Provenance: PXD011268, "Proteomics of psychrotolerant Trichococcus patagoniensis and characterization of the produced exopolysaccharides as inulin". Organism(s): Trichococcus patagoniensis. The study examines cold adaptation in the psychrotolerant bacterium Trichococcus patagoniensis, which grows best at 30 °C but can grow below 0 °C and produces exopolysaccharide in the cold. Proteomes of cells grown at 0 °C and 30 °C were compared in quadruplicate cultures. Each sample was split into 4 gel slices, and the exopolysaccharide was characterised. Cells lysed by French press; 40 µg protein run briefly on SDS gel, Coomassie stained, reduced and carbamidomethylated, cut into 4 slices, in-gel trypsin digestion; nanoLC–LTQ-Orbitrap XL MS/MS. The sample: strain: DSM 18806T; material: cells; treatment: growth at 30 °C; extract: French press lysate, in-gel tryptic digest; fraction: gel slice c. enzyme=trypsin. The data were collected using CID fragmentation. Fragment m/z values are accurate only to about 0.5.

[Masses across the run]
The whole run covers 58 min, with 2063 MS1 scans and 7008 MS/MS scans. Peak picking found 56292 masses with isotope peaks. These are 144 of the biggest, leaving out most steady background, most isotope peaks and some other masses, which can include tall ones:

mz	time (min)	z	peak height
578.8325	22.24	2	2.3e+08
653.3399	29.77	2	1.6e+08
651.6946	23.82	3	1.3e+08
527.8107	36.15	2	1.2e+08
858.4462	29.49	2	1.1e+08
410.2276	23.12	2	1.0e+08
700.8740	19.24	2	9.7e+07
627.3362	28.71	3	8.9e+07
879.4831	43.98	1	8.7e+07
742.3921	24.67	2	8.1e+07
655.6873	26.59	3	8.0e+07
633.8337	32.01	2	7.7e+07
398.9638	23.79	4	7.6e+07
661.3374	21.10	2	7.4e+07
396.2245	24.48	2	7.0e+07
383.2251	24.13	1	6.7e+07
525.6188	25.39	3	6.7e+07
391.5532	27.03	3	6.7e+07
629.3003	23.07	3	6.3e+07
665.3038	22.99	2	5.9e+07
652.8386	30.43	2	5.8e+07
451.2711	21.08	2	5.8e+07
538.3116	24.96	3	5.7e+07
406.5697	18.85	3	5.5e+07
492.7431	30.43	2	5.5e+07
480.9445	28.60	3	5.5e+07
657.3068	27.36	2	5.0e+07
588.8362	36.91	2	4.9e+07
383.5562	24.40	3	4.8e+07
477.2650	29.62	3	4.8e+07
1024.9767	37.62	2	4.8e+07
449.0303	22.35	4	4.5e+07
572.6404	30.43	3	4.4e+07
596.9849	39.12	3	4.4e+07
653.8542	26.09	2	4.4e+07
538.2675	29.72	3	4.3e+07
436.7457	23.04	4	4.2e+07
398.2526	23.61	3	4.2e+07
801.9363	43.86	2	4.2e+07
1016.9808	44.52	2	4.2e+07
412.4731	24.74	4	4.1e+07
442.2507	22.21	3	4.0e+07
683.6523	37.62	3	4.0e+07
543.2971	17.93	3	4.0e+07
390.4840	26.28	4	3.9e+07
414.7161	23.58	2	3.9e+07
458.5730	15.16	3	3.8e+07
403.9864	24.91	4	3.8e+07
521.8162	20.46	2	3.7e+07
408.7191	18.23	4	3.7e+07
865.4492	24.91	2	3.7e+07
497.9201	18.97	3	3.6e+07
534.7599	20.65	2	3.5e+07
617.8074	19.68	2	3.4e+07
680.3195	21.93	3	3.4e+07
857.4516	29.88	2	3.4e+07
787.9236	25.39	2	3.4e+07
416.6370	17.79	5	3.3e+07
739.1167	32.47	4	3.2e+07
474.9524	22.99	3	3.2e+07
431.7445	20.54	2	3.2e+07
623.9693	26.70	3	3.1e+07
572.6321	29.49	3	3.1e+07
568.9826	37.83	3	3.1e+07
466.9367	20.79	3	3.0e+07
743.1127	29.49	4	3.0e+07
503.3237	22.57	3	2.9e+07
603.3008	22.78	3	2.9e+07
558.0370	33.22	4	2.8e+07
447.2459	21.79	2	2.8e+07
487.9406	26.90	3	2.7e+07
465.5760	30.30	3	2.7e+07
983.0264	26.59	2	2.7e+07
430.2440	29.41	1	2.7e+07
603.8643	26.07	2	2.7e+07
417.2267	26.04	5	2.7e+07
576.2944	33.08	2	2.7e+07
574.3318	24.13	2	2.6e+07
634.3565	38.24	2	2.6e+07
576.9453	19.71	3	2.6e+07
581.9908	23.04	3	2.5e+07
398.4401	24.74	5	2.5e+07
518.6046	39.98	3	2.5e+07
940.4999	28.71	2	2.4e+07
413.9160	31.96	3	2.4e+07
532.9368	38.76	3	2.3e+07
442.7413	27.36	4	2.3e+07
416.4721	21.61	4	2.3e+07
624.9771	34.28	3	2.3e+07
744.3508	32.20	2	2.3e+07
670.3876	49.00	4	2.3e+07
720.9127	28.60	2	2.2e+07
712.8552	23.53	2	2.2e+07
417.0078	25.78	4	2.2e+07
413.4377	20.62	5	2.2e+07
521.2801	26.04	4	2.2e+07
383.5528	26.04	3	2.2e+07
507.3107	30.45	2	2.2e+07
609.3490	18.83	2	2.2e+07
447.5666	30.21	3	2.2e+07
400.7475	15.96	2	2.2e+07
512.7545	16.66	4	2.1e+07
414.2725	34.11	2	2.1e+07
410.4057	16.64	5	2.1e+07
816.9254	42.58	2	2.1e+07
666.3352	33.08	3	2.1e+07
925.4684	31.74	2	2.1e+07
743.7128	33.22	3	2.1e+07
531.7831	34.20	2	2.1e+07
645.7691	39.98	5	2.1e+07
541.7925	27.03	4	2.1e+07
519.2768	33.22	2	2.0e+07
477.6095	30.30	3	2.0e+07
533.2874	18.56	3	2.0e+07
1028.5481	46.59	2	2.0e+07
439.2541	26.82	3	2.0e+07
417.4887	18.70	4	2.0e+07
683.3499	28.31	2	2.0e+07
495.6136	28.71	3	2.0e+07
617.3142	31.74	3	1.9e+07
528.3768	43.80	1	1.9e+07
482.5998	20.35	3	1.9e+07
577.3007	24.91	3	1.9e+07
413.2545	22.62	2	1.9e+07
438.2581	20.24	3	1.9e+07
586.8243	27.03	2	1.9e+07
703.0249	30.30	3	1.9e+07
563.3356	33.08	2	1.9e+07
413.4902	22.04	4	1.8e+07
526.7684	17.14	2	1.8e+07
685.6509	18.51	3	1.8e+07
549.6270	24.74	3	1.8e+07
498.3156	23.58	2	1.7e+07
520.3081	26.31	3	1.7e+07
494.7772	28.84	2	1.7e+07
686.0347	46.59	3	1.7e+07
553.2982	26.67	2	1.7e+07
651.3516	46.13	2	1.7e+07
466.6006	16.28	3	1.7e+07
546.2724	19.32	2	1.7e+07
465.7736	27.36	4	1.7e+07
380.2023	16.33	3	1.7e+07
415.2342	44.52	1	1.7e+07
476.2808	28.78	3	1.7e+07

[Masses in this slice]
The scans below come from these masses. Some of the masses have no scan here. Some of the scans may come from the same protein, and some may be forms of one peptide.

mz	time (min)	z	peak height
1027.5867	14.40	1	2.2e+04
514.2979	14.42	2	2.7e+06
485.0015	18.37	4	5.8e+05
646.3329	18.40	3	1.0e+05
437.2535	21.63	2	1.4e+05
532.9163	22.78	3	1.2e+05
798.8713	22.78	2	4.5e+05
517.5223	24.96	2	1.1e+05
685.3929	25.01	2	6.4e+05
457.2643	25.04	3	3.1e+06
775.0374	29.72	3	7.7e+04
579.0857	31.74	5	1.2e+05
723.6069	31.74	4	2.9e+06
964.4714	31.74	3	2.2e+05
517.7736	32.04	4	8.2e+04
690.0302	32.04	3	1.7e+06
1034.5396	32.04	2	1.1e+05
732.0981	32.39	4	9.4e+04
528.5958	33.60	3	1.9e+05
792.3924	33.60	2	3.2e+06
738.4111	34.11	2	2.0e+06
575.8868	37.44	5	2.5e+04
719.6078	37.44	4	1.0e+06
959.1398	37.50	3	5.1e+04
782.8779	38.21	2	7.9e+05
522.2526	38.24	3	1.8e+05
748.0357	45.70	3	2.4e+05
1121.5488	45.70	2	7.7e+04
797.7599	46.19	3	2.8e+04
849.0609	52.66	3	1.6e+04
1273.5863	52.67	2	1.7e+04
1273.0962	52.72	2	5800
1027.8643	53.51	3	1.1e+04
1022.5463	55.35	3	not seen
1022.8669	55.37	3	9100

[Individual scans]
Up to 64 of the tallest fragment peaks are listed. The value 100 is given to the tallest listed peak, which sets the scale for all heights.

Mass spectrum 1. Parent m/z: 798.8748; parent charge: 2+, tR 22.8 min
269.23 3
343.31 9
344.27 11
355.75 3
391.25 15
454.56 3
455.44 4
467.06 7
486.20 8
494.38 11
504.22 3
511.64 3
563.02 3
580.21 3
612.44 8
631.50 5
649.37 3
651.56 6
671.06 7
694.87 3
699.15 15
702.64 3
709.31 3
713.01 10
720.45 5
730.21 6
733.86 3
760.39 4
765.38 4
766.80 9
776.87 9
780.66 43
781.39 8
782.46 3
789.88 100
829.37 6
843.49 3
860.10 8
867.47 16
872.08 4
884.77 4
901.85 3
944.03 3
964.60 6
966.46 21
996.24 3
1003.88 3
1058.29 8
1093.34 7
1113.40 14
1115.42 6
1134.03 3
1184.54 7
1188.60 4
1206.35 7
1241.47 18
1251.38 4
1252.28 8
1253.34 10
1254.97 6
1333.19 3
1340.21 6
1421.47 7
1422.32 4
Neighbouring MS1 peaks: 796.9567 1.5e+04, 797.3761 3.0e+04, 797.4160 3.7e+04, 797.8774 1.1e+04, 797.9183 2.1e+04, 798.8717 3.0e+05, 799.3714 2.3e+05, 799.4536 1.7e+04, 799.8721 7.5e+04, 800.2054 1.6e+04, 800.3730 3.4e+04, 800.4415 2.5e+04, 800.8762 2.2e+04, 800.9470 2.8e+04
Peak annotations: 789.88 p-H2O^2, 966.46 y8, 1241.47 y11, 867.47 y7, 699.15 y13^2, 391.25 y3, 1113.40 y9, 486.20 y4-H2O, 671.06 y12^2, 1184.54 y10, 1093.34 b11, 964.60 b10, 730.21 b8, 720.45 y6, 1188.60 b12-H2O, 504.22 y4
Potential peptides:
- QAGVGAM(ox)VM(ox)SEISER	99%

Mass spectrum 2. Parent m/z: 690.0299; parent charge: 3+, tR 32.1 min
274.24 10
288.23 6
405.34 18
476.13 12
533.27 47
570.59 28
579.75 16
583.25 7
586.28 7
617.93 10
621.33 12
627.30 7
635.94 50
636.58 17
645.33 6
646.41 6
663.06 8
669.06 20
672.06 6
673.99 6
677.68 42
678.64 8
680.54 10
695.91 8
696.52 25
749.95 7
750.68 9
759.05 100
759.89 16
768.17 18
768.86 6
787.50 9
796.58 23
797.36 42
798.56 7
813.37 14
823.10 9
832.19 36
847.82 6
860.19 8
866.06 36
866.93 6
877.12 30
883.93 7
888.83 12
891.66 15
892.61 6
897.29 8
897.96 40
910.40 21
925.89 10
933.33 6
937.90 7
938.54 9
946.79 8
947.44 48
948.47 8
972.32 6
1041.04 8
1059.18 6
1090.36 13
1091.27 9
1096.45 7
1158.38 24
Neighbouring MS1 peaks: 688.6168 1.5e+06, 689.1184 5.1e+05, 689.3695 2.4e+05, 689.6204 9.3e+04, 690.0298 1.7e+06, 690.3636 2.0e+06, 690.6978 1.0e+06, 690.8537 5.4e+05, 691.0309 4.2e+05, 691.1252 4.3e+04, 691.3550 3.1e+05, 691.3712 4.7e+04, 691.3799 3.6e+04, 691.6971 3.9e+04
Peak annotations: 947.44 b19^2, 533.27 y5, 797.36 y7, 897.96 b18^2, 832.19 b17^2, 696.52 y6, 1158.38 b12, 910.40 y8, 405.34 y3, 636.58 b13^2, 579.75 b12^2, 476.13 y4, 274.24 y2, 938.54 b19-H2O^2, 798.56 y7 isotope, 1096.45 y10, 627.30 b13-H2O^2, 972.32 b10
Potential peptides:
- AAITKEGSDVSVITYGAMVR	99%

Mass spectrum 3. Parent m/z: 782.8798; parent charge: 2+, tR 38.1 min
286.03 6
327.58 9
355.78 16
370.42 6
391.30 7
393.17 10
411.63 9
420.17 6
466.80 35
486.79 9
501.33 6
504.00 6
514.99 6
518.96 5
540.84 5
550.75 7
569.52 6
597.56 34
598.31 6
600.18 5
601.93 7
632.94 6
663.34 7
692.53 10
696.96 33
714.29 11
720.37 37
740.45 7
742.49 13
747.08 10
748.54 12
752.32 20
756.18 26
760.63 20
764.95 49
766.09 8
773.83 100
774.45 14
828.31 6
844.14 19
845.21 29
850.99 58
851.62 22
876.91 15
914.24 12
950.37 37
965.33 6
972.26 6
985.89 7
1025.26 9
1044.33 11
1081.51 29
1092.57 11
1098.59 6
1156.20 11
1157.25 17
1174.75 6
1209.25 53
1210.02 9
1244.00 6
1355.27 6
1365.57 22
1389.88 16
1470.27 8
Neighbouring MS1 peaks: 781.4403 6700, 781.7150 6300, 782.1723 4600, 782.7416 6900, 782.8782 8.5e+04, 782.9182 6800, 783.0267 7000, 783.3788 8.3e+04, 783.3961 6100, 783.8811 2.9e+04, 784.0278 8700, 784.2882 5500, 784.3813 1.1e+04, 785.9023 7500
Relative to scan 1, this peptide measures about 31.99 Da lighter. Shared peaks include scan 1's y3, y4 and y6. Moved by the same mass: scan 1's y9 to 1081.51, y11 to 1209.25.
Peak annotations: 773.83 p-H2O^2, 850.99 y7, 1209.25 y11, 950.37 y8, 720.37 y6, 845.21 b9, 1081.51 y9, 1365.57 y13, 914.24 b10-H2O, 1044.33 b11-NH3, 714.29 b8, 391.30 y3, 286.03 y2-H2O, 598.31 b7-NH3, 504.00 y4, 828.31 b9-NH3
Potential peptides:
- QAGVGAMVMSEISER	99%

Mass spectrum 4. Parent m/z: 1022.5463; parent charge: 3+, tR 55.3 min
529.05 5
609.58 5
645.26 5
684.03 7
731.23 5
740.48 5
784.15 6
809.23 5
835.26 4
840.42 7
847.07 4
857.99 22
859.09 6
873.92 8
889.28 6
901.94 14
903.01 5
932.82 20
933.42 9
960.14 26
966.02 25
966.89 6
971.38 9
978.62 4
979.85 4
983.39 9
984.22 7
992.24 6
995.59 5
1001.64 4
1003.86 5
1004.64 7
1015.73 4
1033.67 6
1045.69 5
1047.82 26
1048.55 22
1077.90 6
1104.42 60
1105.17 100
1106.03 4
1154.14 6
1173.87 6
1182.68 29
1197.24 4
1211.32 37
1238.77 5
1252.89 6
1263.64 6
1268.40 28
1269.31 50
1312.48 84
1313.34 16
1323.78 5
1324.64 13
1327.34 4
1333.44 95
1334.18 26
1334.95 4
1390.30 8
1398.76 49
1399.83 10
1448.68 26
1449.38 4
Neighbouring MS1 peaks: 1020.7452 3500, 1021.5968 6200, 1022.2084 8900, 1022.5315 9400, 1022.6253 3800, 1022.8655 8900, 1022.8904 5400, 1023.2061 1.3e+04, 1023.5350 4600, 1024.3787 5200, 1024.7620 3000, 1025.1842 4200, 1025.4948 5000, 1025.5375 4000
Peak annotations: 1333.44 y24^2, 1104.42 y19^2, 1398.76 y25^2, 1211.32 y22^2, 1182.68 y21^2, 1047.82 y18^2, 1448.68 y26^2, 966.02 y26^3, 932.82 y25^3, 901.94 y16^2, 1324.64 y24-NH3^2 or y24-H2O^2, 983.39 y17^2, 971.38 b10, 1263.64 b12, 1154.14 y20^2, 645.26 b6
Potential peptides:
- VAVMEDGGVIEYGSILDIFTKPQNQLTK	90%

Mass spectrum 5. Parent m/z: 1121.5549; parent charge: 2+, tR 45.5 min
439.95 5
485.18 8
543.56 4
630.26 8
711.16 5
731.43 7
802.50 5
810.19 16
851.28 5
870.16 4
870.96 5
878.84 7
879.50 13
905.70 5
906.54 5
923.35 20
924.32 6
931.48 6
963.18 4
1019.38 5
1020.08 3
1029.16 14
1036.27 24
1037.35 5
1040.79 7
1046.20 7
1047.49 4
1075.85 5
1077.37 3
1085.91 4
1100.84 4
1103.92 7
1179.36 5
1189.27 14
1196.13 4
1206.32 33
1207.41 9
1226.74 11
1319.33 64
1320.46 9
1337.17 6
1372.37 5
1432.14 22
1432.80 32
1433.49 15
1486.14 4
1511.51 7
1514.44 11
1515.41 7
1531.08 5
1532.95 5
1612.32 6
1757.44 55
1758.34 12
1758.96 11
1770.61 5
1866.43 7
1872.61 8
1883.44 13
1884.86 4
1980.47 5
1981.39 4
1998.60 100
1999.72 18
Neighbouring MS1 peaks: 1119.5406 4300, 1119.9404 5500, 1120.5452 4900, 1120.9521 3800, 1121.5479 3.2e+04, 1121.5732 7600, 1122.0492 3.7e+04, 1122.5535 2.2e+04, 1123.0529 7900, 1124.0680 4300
Peak annotations: 1998.60 b19, 1319.33 y12, 1757.44 y16, 1206.32 y11, 1432.80 y13, 1036.27 b10, 923.35 b9, 1999.72 b19 isotope, 810.19 b8, 1029.16 y19^2 or y10-NH3, 1189.27 y11-NH3, 879.50 y16^2, 1883.44 b18, 1758.34 y16 isotope, 1514.44 y14-NH3, 1207.41 y11 isotope, 1320.46 y12 isotope, 485.18 b5, 630.26 y6, 1872.61 y17, 1515.41 y14-NH3 isotope, 731.43 y7, 1046.20 y10, 1511.51 b14, 931.48 y9, 924.32 b9 isotope, 1037.35 b10 isotope, 1179.36 b11-NH3, 1770.61 b17, 1019.38 b10-NH3, 711.16 b7, 1085.91 y20^2
Potential peptides:
- ALANDPEVLLC(cam)DEATSALDPK	99%

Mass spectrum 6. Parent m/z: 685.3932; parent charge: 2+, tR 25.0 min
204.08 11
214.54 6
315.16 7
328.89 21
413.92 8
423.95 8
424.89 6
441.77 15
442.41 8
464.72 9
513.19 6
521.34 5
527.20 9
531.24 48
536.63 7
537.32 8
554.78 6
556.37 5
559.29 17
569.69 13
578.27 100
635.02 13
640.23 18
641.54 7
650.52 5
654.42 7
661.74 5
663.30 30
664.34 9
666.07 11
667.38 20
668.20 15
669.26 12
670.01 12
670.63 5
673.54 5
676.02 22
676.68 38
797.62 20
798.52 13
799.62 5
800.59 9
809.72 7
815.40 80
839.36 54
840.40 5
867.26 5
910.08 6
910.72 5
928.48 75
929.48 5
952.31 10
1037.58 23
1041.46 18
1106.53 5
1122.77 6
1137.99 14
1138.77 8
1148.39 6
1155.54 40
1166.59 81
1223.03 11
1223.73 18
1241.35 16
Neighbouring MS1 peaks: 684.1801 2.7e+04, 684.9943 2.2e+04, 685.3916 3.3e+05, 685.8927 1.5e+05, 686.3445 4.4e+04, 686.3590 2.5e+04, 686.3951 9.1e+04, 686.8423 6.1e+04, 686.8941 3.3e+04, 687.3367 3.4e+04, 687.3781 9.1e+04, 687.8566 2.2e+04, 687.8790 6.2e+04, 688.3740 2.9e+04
Peak annotations: 578.27 y10^2, 1166.59 b10, 815.40 y7, 928.48 y8, 839.36 b7, 531.24 y5, 1155.54 y10, 676.68 p-H2O^2, 1037.58 b9, 328.89 b3, 1223.73 b11, 1041.46 y9, 635.02 y11^2, 204.08 y2, 527.20 a5, 464.72 y8^2, 537.32 b5-H2O, 442.41 b4, 315.16 y3-H2O, 513.19 y5-H2O, 1148.39 b10-H2O, 840.40 b7 isotope, 929.48 y8 isotope, 521.34 y9^2
Potential peptides:
- TINLLQRPTEGK	99%

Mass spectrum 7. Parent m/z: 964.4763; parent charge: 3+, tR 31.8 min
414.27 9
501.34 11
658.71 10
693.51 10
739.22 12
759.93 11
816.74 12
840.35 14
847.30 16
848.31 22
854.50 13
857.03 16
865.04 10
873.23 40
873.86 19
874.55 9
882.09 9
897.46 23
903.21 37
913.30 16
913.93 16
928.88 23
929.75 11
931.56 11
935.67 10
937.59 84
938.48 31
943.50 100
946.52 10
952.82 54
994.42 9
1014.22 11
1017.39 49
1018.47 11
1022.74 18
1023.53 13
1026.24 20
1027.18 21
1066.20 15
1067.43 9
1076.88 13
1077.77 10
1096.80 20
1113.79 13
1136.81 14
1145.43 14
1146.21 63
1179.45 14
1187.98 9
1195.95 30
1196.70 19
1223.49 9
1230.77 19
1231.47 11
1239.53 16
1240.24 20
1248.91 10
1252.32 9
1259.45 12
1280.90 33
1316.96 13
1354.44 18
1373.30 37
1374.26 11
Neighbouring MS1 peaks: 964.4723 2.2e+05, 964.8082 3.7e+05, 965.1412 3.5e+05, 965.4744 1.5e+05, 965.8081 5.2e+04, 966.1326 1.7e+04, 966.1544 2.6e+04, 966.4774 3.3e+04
Peak annotations: 937.59 b18^2, 1146.21 y11, 1017.39 y10, 873.23 b17^2, 1373.30 b27^2 or y13, 903.21 y26^3, 1280.90 y25^2, 1195.95 b23^2, 928.88 b18-H2O^2, 1096.80 b21^2, 1026.24 y19^2, 1022.74 b20^2, 1354.44 y26^2, 913.30 y17^2, 847.30 y8, 1239.53 b24^2, 857.03 y16^2, 1066.20 b11, 1179.45 b12, 840.35 b9, 1145.43 y21^2, 1076.88 y20^2, 816.74 b16^2, 739.22 b8, 1259.45 y12, 1018.47 y10 isotope, 759.93 b15^2, 658.71 b13^2, 1223.49 y23^2, 1252.32 y24^2
Potential peptides:
- SPFGGGVHTPELHSDNLEGLM(ox)AQSPGLK	99%

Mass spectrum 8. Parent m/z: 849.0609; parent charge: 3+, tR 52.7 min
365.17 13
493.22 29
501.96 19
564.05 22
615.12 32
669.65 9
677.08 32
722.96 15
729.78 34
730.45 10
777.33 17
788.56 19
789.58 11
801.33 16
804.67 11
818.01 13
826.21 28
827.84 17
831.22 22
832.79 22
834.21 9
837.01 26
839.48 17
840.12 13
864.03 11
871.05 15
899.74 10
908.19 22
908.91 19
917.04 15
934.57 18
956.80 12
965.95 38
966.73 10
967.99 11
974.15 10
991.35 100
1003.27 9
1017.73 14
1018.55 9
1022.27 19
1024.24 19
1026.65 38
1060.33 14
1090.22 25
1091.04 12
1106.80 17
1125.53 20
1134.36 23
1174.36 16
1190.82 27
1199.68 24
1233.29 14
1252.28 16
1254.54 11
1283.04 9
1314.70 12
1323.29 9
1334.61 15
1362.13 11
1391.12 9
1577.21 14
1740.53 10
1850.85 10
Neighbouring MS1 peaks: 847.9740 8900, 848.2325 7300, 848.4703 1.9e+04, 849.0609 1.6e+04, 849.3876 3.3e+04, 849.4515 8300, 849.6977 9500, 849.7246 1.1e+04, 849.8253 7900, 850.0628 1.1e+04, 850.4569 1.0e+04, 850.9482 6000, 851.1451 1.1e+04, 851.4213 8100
Peak annotations: 991.35 b18^2, 965.95 y18^2, 1026.65 b19^2, 677.08 y6, 615.12 b5, 493.22 y4, 1190.82 b22-H2O^2, 1134.36 b21^2, 908.19 y17^2, 564.05 y5, 1125.53 b21-H2O^2, 501.96 b4, 1022.27 y19^2 or y9-NH3, 934.57 b17^2, 777.33 y15-H2O^2, 871.05 b16^2, 1017.73 b19-H2O^2, 1233.29 b11, 365.17 y3, 956.80 y18-H2O^2, 974.15 b8, 1740.53 b16, 1003.27 a9
Potential peptides:
- IDSWLDPFGDSTGDAYQLAQSMK	99%

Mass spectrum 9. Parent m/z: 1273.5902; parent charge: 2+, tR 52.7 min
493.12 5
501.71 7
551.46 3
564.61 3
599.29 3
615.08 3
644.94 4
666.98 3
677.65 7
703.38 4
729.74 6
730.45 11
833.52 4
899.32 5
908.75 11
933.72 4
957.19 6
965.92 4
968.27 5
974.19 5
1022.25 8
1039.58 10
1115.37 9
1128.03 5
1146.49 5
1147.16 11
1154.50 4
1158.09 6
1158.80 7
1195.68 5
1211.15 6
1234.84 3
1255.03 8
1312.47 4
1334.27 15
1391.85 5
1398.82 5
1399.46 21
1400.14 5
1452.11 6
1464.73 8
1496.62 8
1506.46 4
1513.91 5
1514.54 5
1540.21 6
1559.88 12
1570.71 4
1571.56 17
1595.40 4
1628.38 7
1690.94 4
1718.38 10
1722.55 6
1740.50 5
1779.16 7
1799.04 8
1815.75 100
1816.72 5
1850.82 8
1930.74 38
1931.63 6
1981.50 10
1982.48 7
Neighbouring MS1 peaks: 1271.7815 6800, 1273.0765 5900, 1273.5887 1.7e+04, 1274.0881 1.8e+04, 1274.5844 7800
Peak annotations: 1815.75 y17, 1930.74 y18, 1399.46 y13, 1571.56 y15, 1334.27 b12, 730.45 b6, 908.75 y17^2, 1981.50 b18, 1039.58 y9, 1718.38 y16, 1115.37 y20^2, 1850.82 b17-H2O, 1022.25 y19^2 or y9-NH3, 1496.62 y14-H2O, 1982.48 b18 isotope, 1931.63 y18 isotope, 1722.55 b16-H2O, 493.12 y4, 1816.72 y17 isotope, 1740.50 b16, 968.27 y8, 1514.54 y14, 1146.49 b10, 974.19 b8, 965.92 y18^2, 1506.46 b14, 1154.50 y10, 1312.47 y12, 615.08 b5
Potential peptides:
- IDSWLDPFGDSTGDAYQLAQSMK via the M+1 peak	99%

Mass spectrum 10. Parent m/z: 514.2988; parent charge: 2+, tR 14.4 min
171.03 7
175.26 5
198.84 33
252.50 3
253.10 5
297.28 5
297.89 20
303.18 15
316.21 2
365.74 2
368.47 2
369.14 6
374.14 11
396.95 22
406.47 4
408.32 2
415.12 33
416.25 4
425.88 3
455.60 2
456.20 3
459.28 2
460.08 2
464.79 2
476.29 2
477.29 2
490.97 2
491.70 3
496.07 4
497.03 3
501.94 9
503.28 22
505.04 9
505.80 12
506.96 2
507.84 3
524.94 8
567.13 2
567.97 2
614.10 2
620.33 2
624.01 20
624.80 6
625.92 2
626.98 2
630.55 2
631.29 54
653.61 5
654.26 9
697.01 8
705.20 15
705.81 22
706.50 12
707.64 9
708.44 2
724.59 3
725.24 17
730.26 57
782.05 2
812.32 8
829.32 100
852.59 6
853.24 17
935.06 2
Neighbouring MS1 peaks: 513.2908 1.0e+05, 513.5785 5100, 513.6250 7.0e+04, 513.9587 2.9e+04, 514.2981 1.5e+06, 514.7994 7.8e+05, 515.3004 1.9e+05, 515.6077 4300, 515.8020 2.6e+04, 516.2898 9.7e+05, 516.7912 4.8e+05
Peak annotations: 829.32 y7, 730.26 y6, 631.29 y5, 415.12 y7^2, 198.84 b2, 396.95 b4, 503.28 y4, 297.89 b3, 725.24 b7, 853.24 b8, 303.18 y2, 374.14 y3, 654.26 b6, 505.04 p-H2O^2, 812.32 y7-NH3, 171.03 a2, 369.14 a4, 464.79 y8^2, 316.21 y5^2, 614.10 y5-NH3
Potential peptides:
- VVVVQEAQR	99%

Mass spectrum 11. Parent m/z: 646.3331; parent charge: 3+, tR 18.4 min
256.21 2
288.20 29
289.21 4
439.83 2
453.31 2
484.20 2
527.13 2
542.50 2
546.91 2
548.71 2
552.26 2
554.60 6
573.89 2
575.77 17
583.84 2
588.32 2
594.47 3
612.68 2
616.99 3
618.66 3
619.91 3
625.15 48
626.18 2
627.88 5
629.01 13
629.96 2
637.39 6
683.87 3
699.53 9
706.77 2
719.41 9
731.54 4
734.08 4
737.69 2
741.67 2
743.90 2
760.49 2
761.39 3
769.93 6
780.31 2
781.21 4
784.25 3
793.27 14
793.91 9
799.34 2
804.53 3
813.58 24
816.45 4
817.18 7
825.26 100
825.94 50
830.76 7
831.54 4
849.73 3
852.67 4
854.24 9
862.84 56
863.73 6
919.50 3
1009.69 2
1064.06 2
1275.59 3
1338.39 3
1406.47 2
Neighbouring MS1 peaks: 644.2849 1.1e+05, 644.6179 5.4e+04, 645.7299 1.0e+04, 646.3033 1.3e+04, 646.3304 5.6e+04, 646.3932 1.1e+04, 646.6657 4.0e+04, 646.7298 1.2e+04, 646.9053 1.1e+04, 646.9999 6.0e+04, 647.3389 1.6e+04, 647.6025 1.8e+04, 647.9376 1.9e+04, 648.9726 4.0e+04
Peak annotations: 825.26 b15^2, 862.84 y15^2, 288.20 y2, 813.58 y14^2, 575.77 y15^3, 699.53 b7, 854.24 y15-H2O^2 or y15-NH3^2, 769.93 y13^2, 619.91 y10^2, 919.50 y16^2, 741.67 y12^2, 760.49 y6
Potential peptides:
- VIVSGKDM(ox)M(ox)ALNDKDLR	99%

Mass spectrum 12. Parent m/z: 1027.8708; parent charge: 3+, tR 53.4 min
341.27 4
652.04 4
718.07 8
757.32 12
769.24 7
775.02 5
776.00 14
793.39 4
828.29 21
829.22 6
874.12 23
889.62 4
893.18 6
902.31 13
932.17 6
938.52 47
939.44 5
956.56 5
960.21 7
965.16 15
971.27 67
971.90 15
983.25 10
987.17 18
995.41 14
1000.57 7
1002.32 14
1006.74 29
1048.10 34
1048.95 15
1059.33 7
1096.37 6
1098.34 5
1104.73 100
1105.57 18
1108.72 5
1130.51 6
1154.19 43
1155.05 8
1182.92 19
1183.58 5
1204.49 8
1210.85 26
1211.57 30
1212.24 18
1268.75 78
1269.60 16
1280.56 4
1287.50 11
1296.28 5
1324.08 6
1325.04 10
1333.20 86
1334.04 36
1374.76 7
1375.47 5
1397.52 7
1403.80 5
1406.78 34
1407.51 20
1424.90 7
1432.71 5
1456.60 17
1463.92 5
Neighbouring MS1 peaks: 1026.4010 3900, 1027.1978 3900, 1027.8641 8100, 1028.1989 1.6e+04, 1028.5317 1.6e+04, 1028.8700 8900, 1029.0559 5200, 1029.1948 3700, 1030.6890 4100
Compared with scan 4, this peptide measures about 15.97 Da heavier. Shared peaks include scan 4's y16^2, y17^2, y18^2, y19^2, y20^2, y21^2, y22^2 and y24^2. Moved by the same mass, divided by the ion's charge: scan 4's b10 to 987.17, y25^2 to 1406.78, y26^2 to 1456.60, y26^3 to 971.27.
Peak annotations: 1104.73 y19^2, 1333.20 y24^2, 1268.75 y23^2, 971.27 y26^3, 1154.19 y20^2, 1406.78 y25^2, 1048.10 y18^2, 1211.57 y22^2, 874.12 b9, 828.29 y7, 1182.92 y21^2, 987.17 b10, 1456.60 y26^2, 965.16 y26-H2O^3, 902.31 y16^2, 983.25 y17^2, 1204.49 y10, 718.07 b7, 1397.52 y25-H2O^2, 1324.08 y24-H2O^2, 829.22 y7 isotope, 1098.34 b11-H2O, 775.02 b8, 1432.71 y12
Potential peptides:
- VAVM(ox)EDGGVIEYGSILDIFTKPQNQLTK	99%

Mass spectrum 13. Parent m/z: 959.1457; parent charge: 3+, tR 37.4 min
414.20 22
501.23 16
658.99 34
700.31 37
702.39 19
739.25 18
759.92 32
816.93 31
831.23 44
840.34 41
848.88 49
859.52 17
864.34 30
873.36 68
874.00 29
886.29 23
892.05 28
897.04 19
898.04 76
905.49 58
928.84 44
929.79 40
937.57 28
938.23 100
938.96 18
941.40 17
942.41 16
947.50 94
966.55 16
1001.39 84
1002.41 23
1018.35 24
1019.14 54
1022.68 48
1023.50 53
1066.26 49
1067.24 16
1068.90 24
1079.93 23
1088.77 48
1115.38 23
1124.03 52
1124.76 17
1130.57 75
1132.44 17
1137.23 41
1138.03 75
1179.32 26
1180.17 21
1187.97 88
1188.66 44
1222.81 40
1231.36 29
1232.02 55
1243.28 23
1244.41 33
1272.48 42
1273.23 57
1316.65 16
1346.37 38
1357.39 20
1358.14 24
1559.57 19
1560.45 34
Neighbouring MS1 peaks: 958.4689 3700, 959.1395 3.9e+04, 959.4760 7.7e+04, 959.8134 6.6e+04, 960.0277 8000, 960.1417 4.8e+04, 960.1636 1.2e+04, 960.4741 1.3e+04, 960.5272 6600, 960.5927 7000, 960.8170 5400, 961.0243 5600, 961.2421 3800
Against scan 7, the neutral mass is about 15.99 Da lighter. Shared peaks include that scan's b8, b9, b11, b13^2, b15^2, b16^2, b17^2 and b20^2. Moved by the same mass, divided by the ion's charge: scan 7's b21^2 to 1088.77, b23^2 to 1187.97, b24^2 to 1232.02, y8 to 831.23, y10 to 1001.39.
Peak annotations: 938.23 b18^2, 1187.97 b23^2, 1001.39 y10, 898.04 y26^3, 1138.03 y21^2, 1130.57 y11, 873.36 b17^2, 905.49 y17^2, 1232.02 b24^2, 1124.03 b22^2, 848.88 y16^2 or y25^3, 1066.26 b11, 1022.68 b20^2, 1088.77 b21^2, 831.23 y8, 1272.48 y25^2, 840.34 b9, 1346.37 y26^2, 700.31 y7, 658.99 b13^2, 1244.41 y24^2, 759.92 b15^2, 816.93 b16^2, 864.34 b17-H2O^2, 1068.90 y20^2, 1018.35 y19^2, 1115.38 b22-NH3^2 or b22-H2O^2, 1002.41 y10 isotope, 1079.93 b21-NH3^2 or b21-H2O^2, 414.20 y4, 1357.39 y13, 1559.57 y15, 702.39 b14^2, 739.25 b8, 501.23 y5, 1067.24 b11 isotope, 1316.65 b13, 966.55 b19^2
Potential peptides:
- SPFGGGVHTPELHSDNLEGLMAQSPGLK	99%

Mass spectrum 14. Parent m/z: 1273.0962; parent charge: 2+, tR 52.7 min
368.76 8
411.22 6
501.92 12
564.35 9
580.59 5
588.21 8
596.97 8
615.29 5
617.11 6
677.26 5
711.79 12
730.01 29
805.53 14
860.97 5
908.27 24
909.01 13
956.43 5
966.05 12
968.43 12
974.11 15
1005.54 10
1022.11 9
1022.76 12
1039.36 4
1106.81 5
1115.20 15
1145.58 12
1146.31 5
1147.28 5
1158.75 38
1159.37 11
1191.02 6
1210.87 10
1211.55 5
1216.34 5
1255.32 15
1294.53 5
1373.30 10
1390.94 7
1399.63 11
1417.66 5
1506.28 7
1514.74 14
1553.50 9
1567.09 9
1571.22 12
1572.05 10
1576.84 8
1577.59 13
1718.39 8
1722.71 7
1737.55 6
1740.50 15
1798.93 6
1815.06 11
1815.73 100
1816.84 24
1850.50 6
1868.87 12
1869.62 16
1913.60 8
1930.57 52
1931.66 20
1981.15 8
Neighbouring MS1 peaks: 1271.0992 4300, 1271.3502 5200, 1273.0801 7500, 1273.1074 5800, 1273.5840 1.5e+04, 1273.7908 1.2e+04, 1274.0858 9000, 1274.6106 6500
Same neutral mass as scan 8, in a different charge state and at about the same time. Shared peaks include scan 8's b4, b5, b8, b16, y5, y6, y17^2 and y18^2.
Peak annotations: 1815.73 y17, 1930.57 y18, 1158.75 y21^2, 730.01 b6, 1816.84 y17 isotope, 908.27 y17^2, 1931.66 y18 isotope, 974.11 b8, 1740.50 b16, 1514.74 y14, 805.53 y7, 1577.59 b15, 968.43 y8, 1868.87 b17, 501.92 b4, 966.05 y18^2, 1022.76 y19^2, 1399.63 y13, 1553.50 y15-H2O, 564.35 y5, 1718.39 y16, 1913.60 y18-NH3, 1722.71 b16-H2O, 1146.31 b10, 1294.53 y12-H2O, 1211.55 y11, 615.29 b5, 956.43 b8-H2O, 677.26 y6, 1039.36 y9
Potential peptides:
- IDSWLDPFGDSTGDAYQLAQSMK	90%

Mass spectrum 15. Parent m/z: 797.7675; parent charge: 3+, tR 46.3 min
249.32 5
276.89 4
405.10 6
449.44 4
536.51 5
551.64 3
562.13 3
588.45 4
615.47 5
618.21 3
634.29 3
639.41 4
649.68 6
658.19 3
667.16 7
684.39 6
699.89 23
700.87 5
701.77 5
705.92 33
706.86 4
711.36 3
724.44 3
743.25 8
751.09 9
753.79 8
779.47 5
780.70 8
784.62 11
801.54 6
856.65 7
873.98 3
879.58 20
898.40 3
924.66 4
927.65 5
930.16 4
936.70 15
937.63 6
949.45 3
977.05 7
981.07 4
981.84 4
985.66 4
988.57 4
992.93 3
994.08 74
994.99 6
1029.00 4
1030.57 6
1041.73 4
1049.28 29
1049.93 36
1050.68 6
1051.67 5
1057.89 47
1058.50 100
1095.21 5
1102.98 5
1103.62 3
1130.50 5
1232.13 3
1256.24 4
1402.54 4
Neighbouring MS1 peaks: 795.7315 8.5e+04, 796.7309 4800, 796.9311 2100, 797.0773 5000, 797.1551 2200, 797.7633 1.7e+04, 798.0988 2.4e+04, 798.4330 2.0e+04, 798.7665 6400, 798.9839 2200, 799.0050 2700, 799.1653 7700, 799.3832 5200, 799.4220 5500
Peak annotations: 1058.50 y19^2, 994.08 y18^2, 1049.93 b19-H2O^2, 705.92 y19^3, 1049.28 y19-H2O^2, 699.89 y19-H2O^3, 879.58 y16^2, 936.70 y17^2, 751.09 y13^2, 405.10 b3, 684.39 y6-NH3, 801.54 y14^2, 588.45 y5, 634.29 b5
Potential peptides:
- YLQDNGVTVEIITDEIIAEKK	90%

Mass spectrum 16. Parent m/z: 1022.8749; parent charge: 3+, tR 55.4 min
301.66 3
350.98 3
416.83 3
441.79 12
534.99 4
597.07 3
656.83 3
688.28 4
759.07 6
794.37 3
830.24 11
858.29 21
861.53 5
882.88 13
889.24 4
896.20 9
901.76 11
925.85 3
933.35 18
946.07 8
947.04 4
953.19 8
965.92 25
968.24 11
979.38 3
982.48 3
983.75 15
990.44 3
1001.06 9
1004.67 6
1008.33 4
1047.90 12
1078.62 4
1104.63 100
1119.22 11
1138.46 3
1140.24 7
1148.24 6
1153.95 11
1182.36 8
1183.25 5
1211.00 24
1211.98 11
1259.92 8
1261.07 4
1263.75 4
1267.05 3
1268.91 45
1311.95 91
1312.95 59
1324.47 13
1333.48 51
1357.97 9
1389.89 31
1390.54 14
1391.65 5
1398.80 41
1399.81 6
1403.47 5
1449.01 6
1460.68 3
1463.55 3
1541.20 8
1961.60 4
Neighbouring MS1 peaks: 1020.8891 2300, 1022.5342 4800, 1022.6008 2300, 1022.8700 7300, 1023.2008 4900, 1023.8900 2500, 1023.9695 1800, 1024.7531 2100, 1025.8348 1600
Peak annotations: 1104.63 y19^2, 1333.48 y24^2, 1268.91 y23^2, 1398.80 y25^2, 1389.89 y25-H2O^2, 965.92 y26^3, 1211.00 y22^2, 858.29 b9, 983.75 y17^2, 1324.47 y24-H2O^2, 1047.90 y18^2, 830.24 y14^2, 901.76 y16^2, 1153.95 y20^2, 1182.36 y21^2, 1263.75 b12, 889.24 y24^3
Potential peptides:
- VAVMEDGGVIEYGSILDIFTKPQNQLTK via the M+1 peak	90%

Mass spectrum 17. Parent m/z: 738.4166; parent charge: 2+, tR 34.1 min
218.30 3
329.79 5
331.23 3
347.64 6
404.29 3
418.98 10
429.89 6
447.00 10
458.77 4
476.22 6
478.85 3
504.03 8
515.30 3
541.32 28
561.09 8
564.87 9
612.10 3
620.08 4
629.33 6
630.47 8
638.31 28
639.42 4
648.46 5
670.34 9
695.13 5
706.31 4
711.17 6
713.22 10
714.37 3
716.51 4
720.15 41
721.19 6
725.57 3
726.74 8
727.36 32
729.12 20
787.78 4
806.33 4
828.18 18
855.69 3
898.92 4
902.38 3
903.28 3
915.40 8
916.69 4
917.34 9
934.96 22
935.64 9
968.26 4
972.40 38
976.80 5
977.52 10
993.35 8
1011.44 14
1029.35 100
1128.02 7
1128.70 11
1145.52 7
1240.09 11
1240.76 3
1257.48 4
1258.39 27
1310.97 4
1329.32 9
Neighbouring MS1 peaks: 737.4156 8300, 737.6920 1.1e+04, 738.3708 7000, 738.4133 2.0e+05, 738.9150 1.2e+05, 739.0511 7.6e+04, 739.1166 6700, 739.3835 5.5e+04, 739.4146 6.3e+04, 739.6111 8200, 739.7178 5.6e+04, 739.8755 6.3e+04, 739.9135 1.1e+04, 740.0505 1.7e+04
Peak annotations: 1029.35 y11, 972.40 y10, 727.36 y7, 541.32 y5, 638.31 y13^2, 1258.39 b13, 729.12 p-H2O^2, 828.18 y8, 1011.44 y11-H2O, 1128.70 y12, 447.00 b4, 418.98 a4, 670.34 y6, 917.34 b10-H2O, 1329.32 b14, 564.87 y12^2, 561.09 b6, 504.03 b5, 915.40 y9, 1145.52 b12, 476.22 a5, 1257.48 y13-H2O, 620.08 a7, 806.33 b9, 331.23 y3, 515.30 y11^2
Potential peptides:
- LSFVGGSTGEPLIAK	90%

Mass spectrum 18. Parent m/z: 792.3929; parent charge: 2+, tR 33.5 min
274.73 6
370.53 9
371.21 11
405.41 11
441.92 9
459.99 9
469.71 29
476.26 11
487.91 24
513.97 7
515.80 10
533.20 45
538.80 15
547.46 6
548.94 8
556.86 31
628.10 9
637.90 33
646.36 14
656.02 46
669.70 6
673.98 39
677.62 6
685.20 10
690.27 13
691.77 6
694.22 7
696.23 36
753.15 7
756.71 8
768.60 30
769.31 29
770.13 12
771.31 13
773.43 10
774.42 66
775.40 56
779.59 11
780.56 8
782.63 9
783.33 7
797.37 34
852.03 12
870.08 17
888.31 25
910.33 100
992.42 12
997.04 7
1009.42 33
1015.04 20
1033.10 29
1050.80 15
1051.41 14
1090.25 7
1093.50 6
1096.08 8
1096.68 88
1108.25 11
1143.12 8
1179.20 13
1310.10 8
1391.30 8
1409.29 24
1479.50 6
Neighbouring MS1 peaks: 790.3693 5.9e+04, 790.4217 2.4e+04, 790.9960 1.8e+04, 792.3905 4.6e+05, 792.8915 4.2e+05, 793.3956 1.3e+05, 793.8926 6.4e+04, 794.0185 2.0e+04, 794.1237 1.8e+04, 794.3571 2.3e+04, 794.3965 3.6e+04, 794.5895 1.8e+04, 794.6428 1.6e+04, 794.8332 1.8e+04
Compared with scan 2, this peptide measures about 484.30 Da lighter. The peaks in common include scan 2's y4, y5, y6, y7, y8 and y10.
Peak annotations: 910.33 y8, 1096.68 y10, 656.02 y12^2, 533.20 y5, 696.23 y6, 797.37 y7, 1009.42 y9, 769.31 b8-H2O, 888.31 b9, 1051.41 b10, 690.27 y13-H2O^2, 770.13 b8-H2O isotope, 992.42 y9-NH3, 476.26 y4, 548.94 y10^2, 783.33 p-H2O^2, 1090.25 b11-H2O
Potential peptides:
- EGSDVSVITYGAMVR	99%

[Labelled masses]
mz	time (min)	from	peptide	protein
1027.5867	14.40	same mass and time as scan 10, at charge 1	VVVVQEAQR	Pyruvate dehydrogenase E1 component beta subunit (A0A2T5IRC7)
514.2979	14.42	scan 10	VVVVQEAQR	Pyruvate dehydrogenase E1 component beta subunit (A0A2T5IRC7)
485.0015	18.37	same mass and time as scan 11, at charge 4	VIVSGKDM(ox)M(ox)ALNDKDLR	D-methionine transport system ATP-binding protein (A0A2T5IF30)
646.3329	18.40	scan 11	VIVSGKDM(ox)M(ox)ALNDKDLR	D-methionine transport system ATP-binding protein (A0A2T5IF30)
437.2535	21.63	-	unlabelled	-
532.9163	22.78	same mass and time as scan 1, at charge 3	QAGVGAM(ox)VM(ox)SEISER	Pyruvate dehydrogenase E1 component beta subunit (A0A2T5IRC7)
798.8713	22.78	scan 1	QAGVGAM(ox)VM(ox)SEISER	Pyruvate dehydrogenase E1 component beta subunit (A0A2T5IRC7)
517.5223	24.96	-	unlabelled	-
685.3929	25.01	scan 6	TINLLQRPTEGK	D-methionine transport system ATP-binding protein (A0A2T5IF30)
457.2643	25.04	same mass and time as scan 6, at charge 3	TINLLQRPTEGK	D-methionine transport system ATP-binding protein (A0A2T5IF30)
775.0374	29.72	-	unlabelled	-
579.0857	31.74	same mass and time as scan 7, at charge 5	SPFGGGVHTPELHSDNLEGLM(ox)AQSPGLK	Pyruvate dehydrogenase E1 component beta subunit (A0A2T5IRC7)
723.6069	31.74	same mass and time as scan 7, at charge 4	SPFGGGVHTPELHSDNLEGLM(ox)AQSPGLK	Pyruvate dehydrogenase E1 component beta subunit (A0A2T5IRC7)
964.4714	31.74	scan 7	SPFGGGVHTPELHSDNLEGLM(ox)AQSPGLK	Pyruvate dehydrogenase E1 component beta subunit (A0A2T5IRC7)
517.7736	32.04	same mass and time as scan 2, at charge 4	AAITKEGSDVSVITYGAMVR	Pyruvate dehydrogenase E1 component beta subunit (A0A2T5IRC7)
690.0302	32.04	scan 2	AAITKEGSDVSVITYGAMVR	Pyruvate dehydrogenase E1 component beta subunit (A0A2T5IRC7)
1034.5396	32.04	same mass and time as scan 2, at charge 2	AAITKEGSDVSVITYGAMVR	Pyruvate dehydrogenase E1 component beta subunit (A0A2T5IRC7)
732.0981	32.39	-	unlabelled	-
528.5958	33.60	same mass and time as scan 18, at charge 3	EGSDVSVITYGAMVR	Pyruvate dehydrogenase E1 component beta subunit (A0A2T5IRC7)
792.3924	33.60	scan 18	EGSDVSVITYGAMVR	Pyruvate dehydrogenase E1 component beta subunit (A0A2T5IRC7)
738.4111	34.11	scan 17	LSFVGGSTGEPLIAK	D-methionine transport system ATP-binding protein (A0A2T5IF30)
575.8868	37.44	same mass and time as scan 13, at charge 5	SPFGGGVHTPELHSDNLEGLMAQSPGLK	Pyruvate dehydrogenase E1 component beta subunit (A0A2T5IRC7)
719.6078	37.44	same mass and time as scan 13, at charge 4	SPFGGGVHTPELHSDNLEGLMAQSPGLK	Pyruvate dehydrogenase E1 component beta subunit (A0A2T5IRC7)
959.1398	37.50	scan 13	SPFGGGVHTPELHSDNLEGLMAQSPGLK	Pyruvate dehydrogenase E1 component beta subunit (A0A2T5IRC7)
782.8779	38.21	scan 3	QAGVGAMVMSEISER	Pyruvate dehydrogenase E1 component beta subunit (A0A2T5IRC7)
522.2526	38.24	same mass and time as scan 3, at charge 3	QAGVGAMVMSEISER	Pyruvate dehydrogenase E1 component beta subunit (A0A2T5IRC7)
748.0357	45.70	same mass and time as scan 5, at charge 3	ALANDPEVLLC(cam)DEATSALDPK	D-methionine transport system ATP-binding protein (A0A2T5IF30)
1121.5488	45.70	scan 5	ALANDPEVLLC(cam)DEATSALDPK	D-methionine transport system ATP-binding protein (A0A2T5IF30)
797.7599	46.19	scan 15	YLQDNGVTVEIITDEIIAEKK	D-methionine transport system ATP-binding protein (A0A2T5IF30)
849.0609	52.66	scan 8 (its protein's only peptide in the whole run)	IDSWLDPFGDSTGDAYQLAQSMK	Rod shape determining protein RodA (A0A2T5IIR6) (rests on one peptide)
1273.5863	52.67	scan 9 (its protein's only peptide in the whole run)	IDSWLDPFGDSTGDAYQLAQSMK via the M+1 peak	Rod shape determining protein RodA (A0A2T5IIR6) (rests on one peptide)
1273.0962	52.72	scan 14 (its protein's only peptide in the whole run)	IDSWLDPFGDSTGDAYQLAQSMK	Rod shape determining protein RodA (A0A2T5IIR6) (rests on one peptide)
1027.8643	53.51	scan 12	VAVM(ox)EDGGVIEYGSILDIFTKPQNQLTK	D-methionine transport system ATP-binding protein (A0A2T5IF30)
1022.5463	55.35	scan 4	VAVMEDGGVIEYGSILDIFTKPQNQLTK	D-methionine transport system ATP-binding protein (A0A2T5IF30)
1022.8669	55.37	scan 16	VAVMEDGGVIEYGSILDIFTKPQNQLTK via the M+1 peak	D-methionine transport system ATP-binding protein (A0A2T5IF30)

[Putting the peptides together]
- Scans 1, 2, 3, 7, 10, 13 and 18: 5 peptides of Pyruvate dehydrogenase E1 component beta subunit (C8U37_101218, A0A2T5IRC7). These scans cover residues 117-144, 196-215 and 257-280 of its 325 residues.
- Scans 4, 5, 6, 11, 12, 15, 16 and 17: 6 peptides of D-methionine transport system ATP-binding protein (C8U37_11721, A0A2T5IF30). These scans cover residues 51-79, 155-175, 212-239, 273-287 and 331-351 of its 358 residues.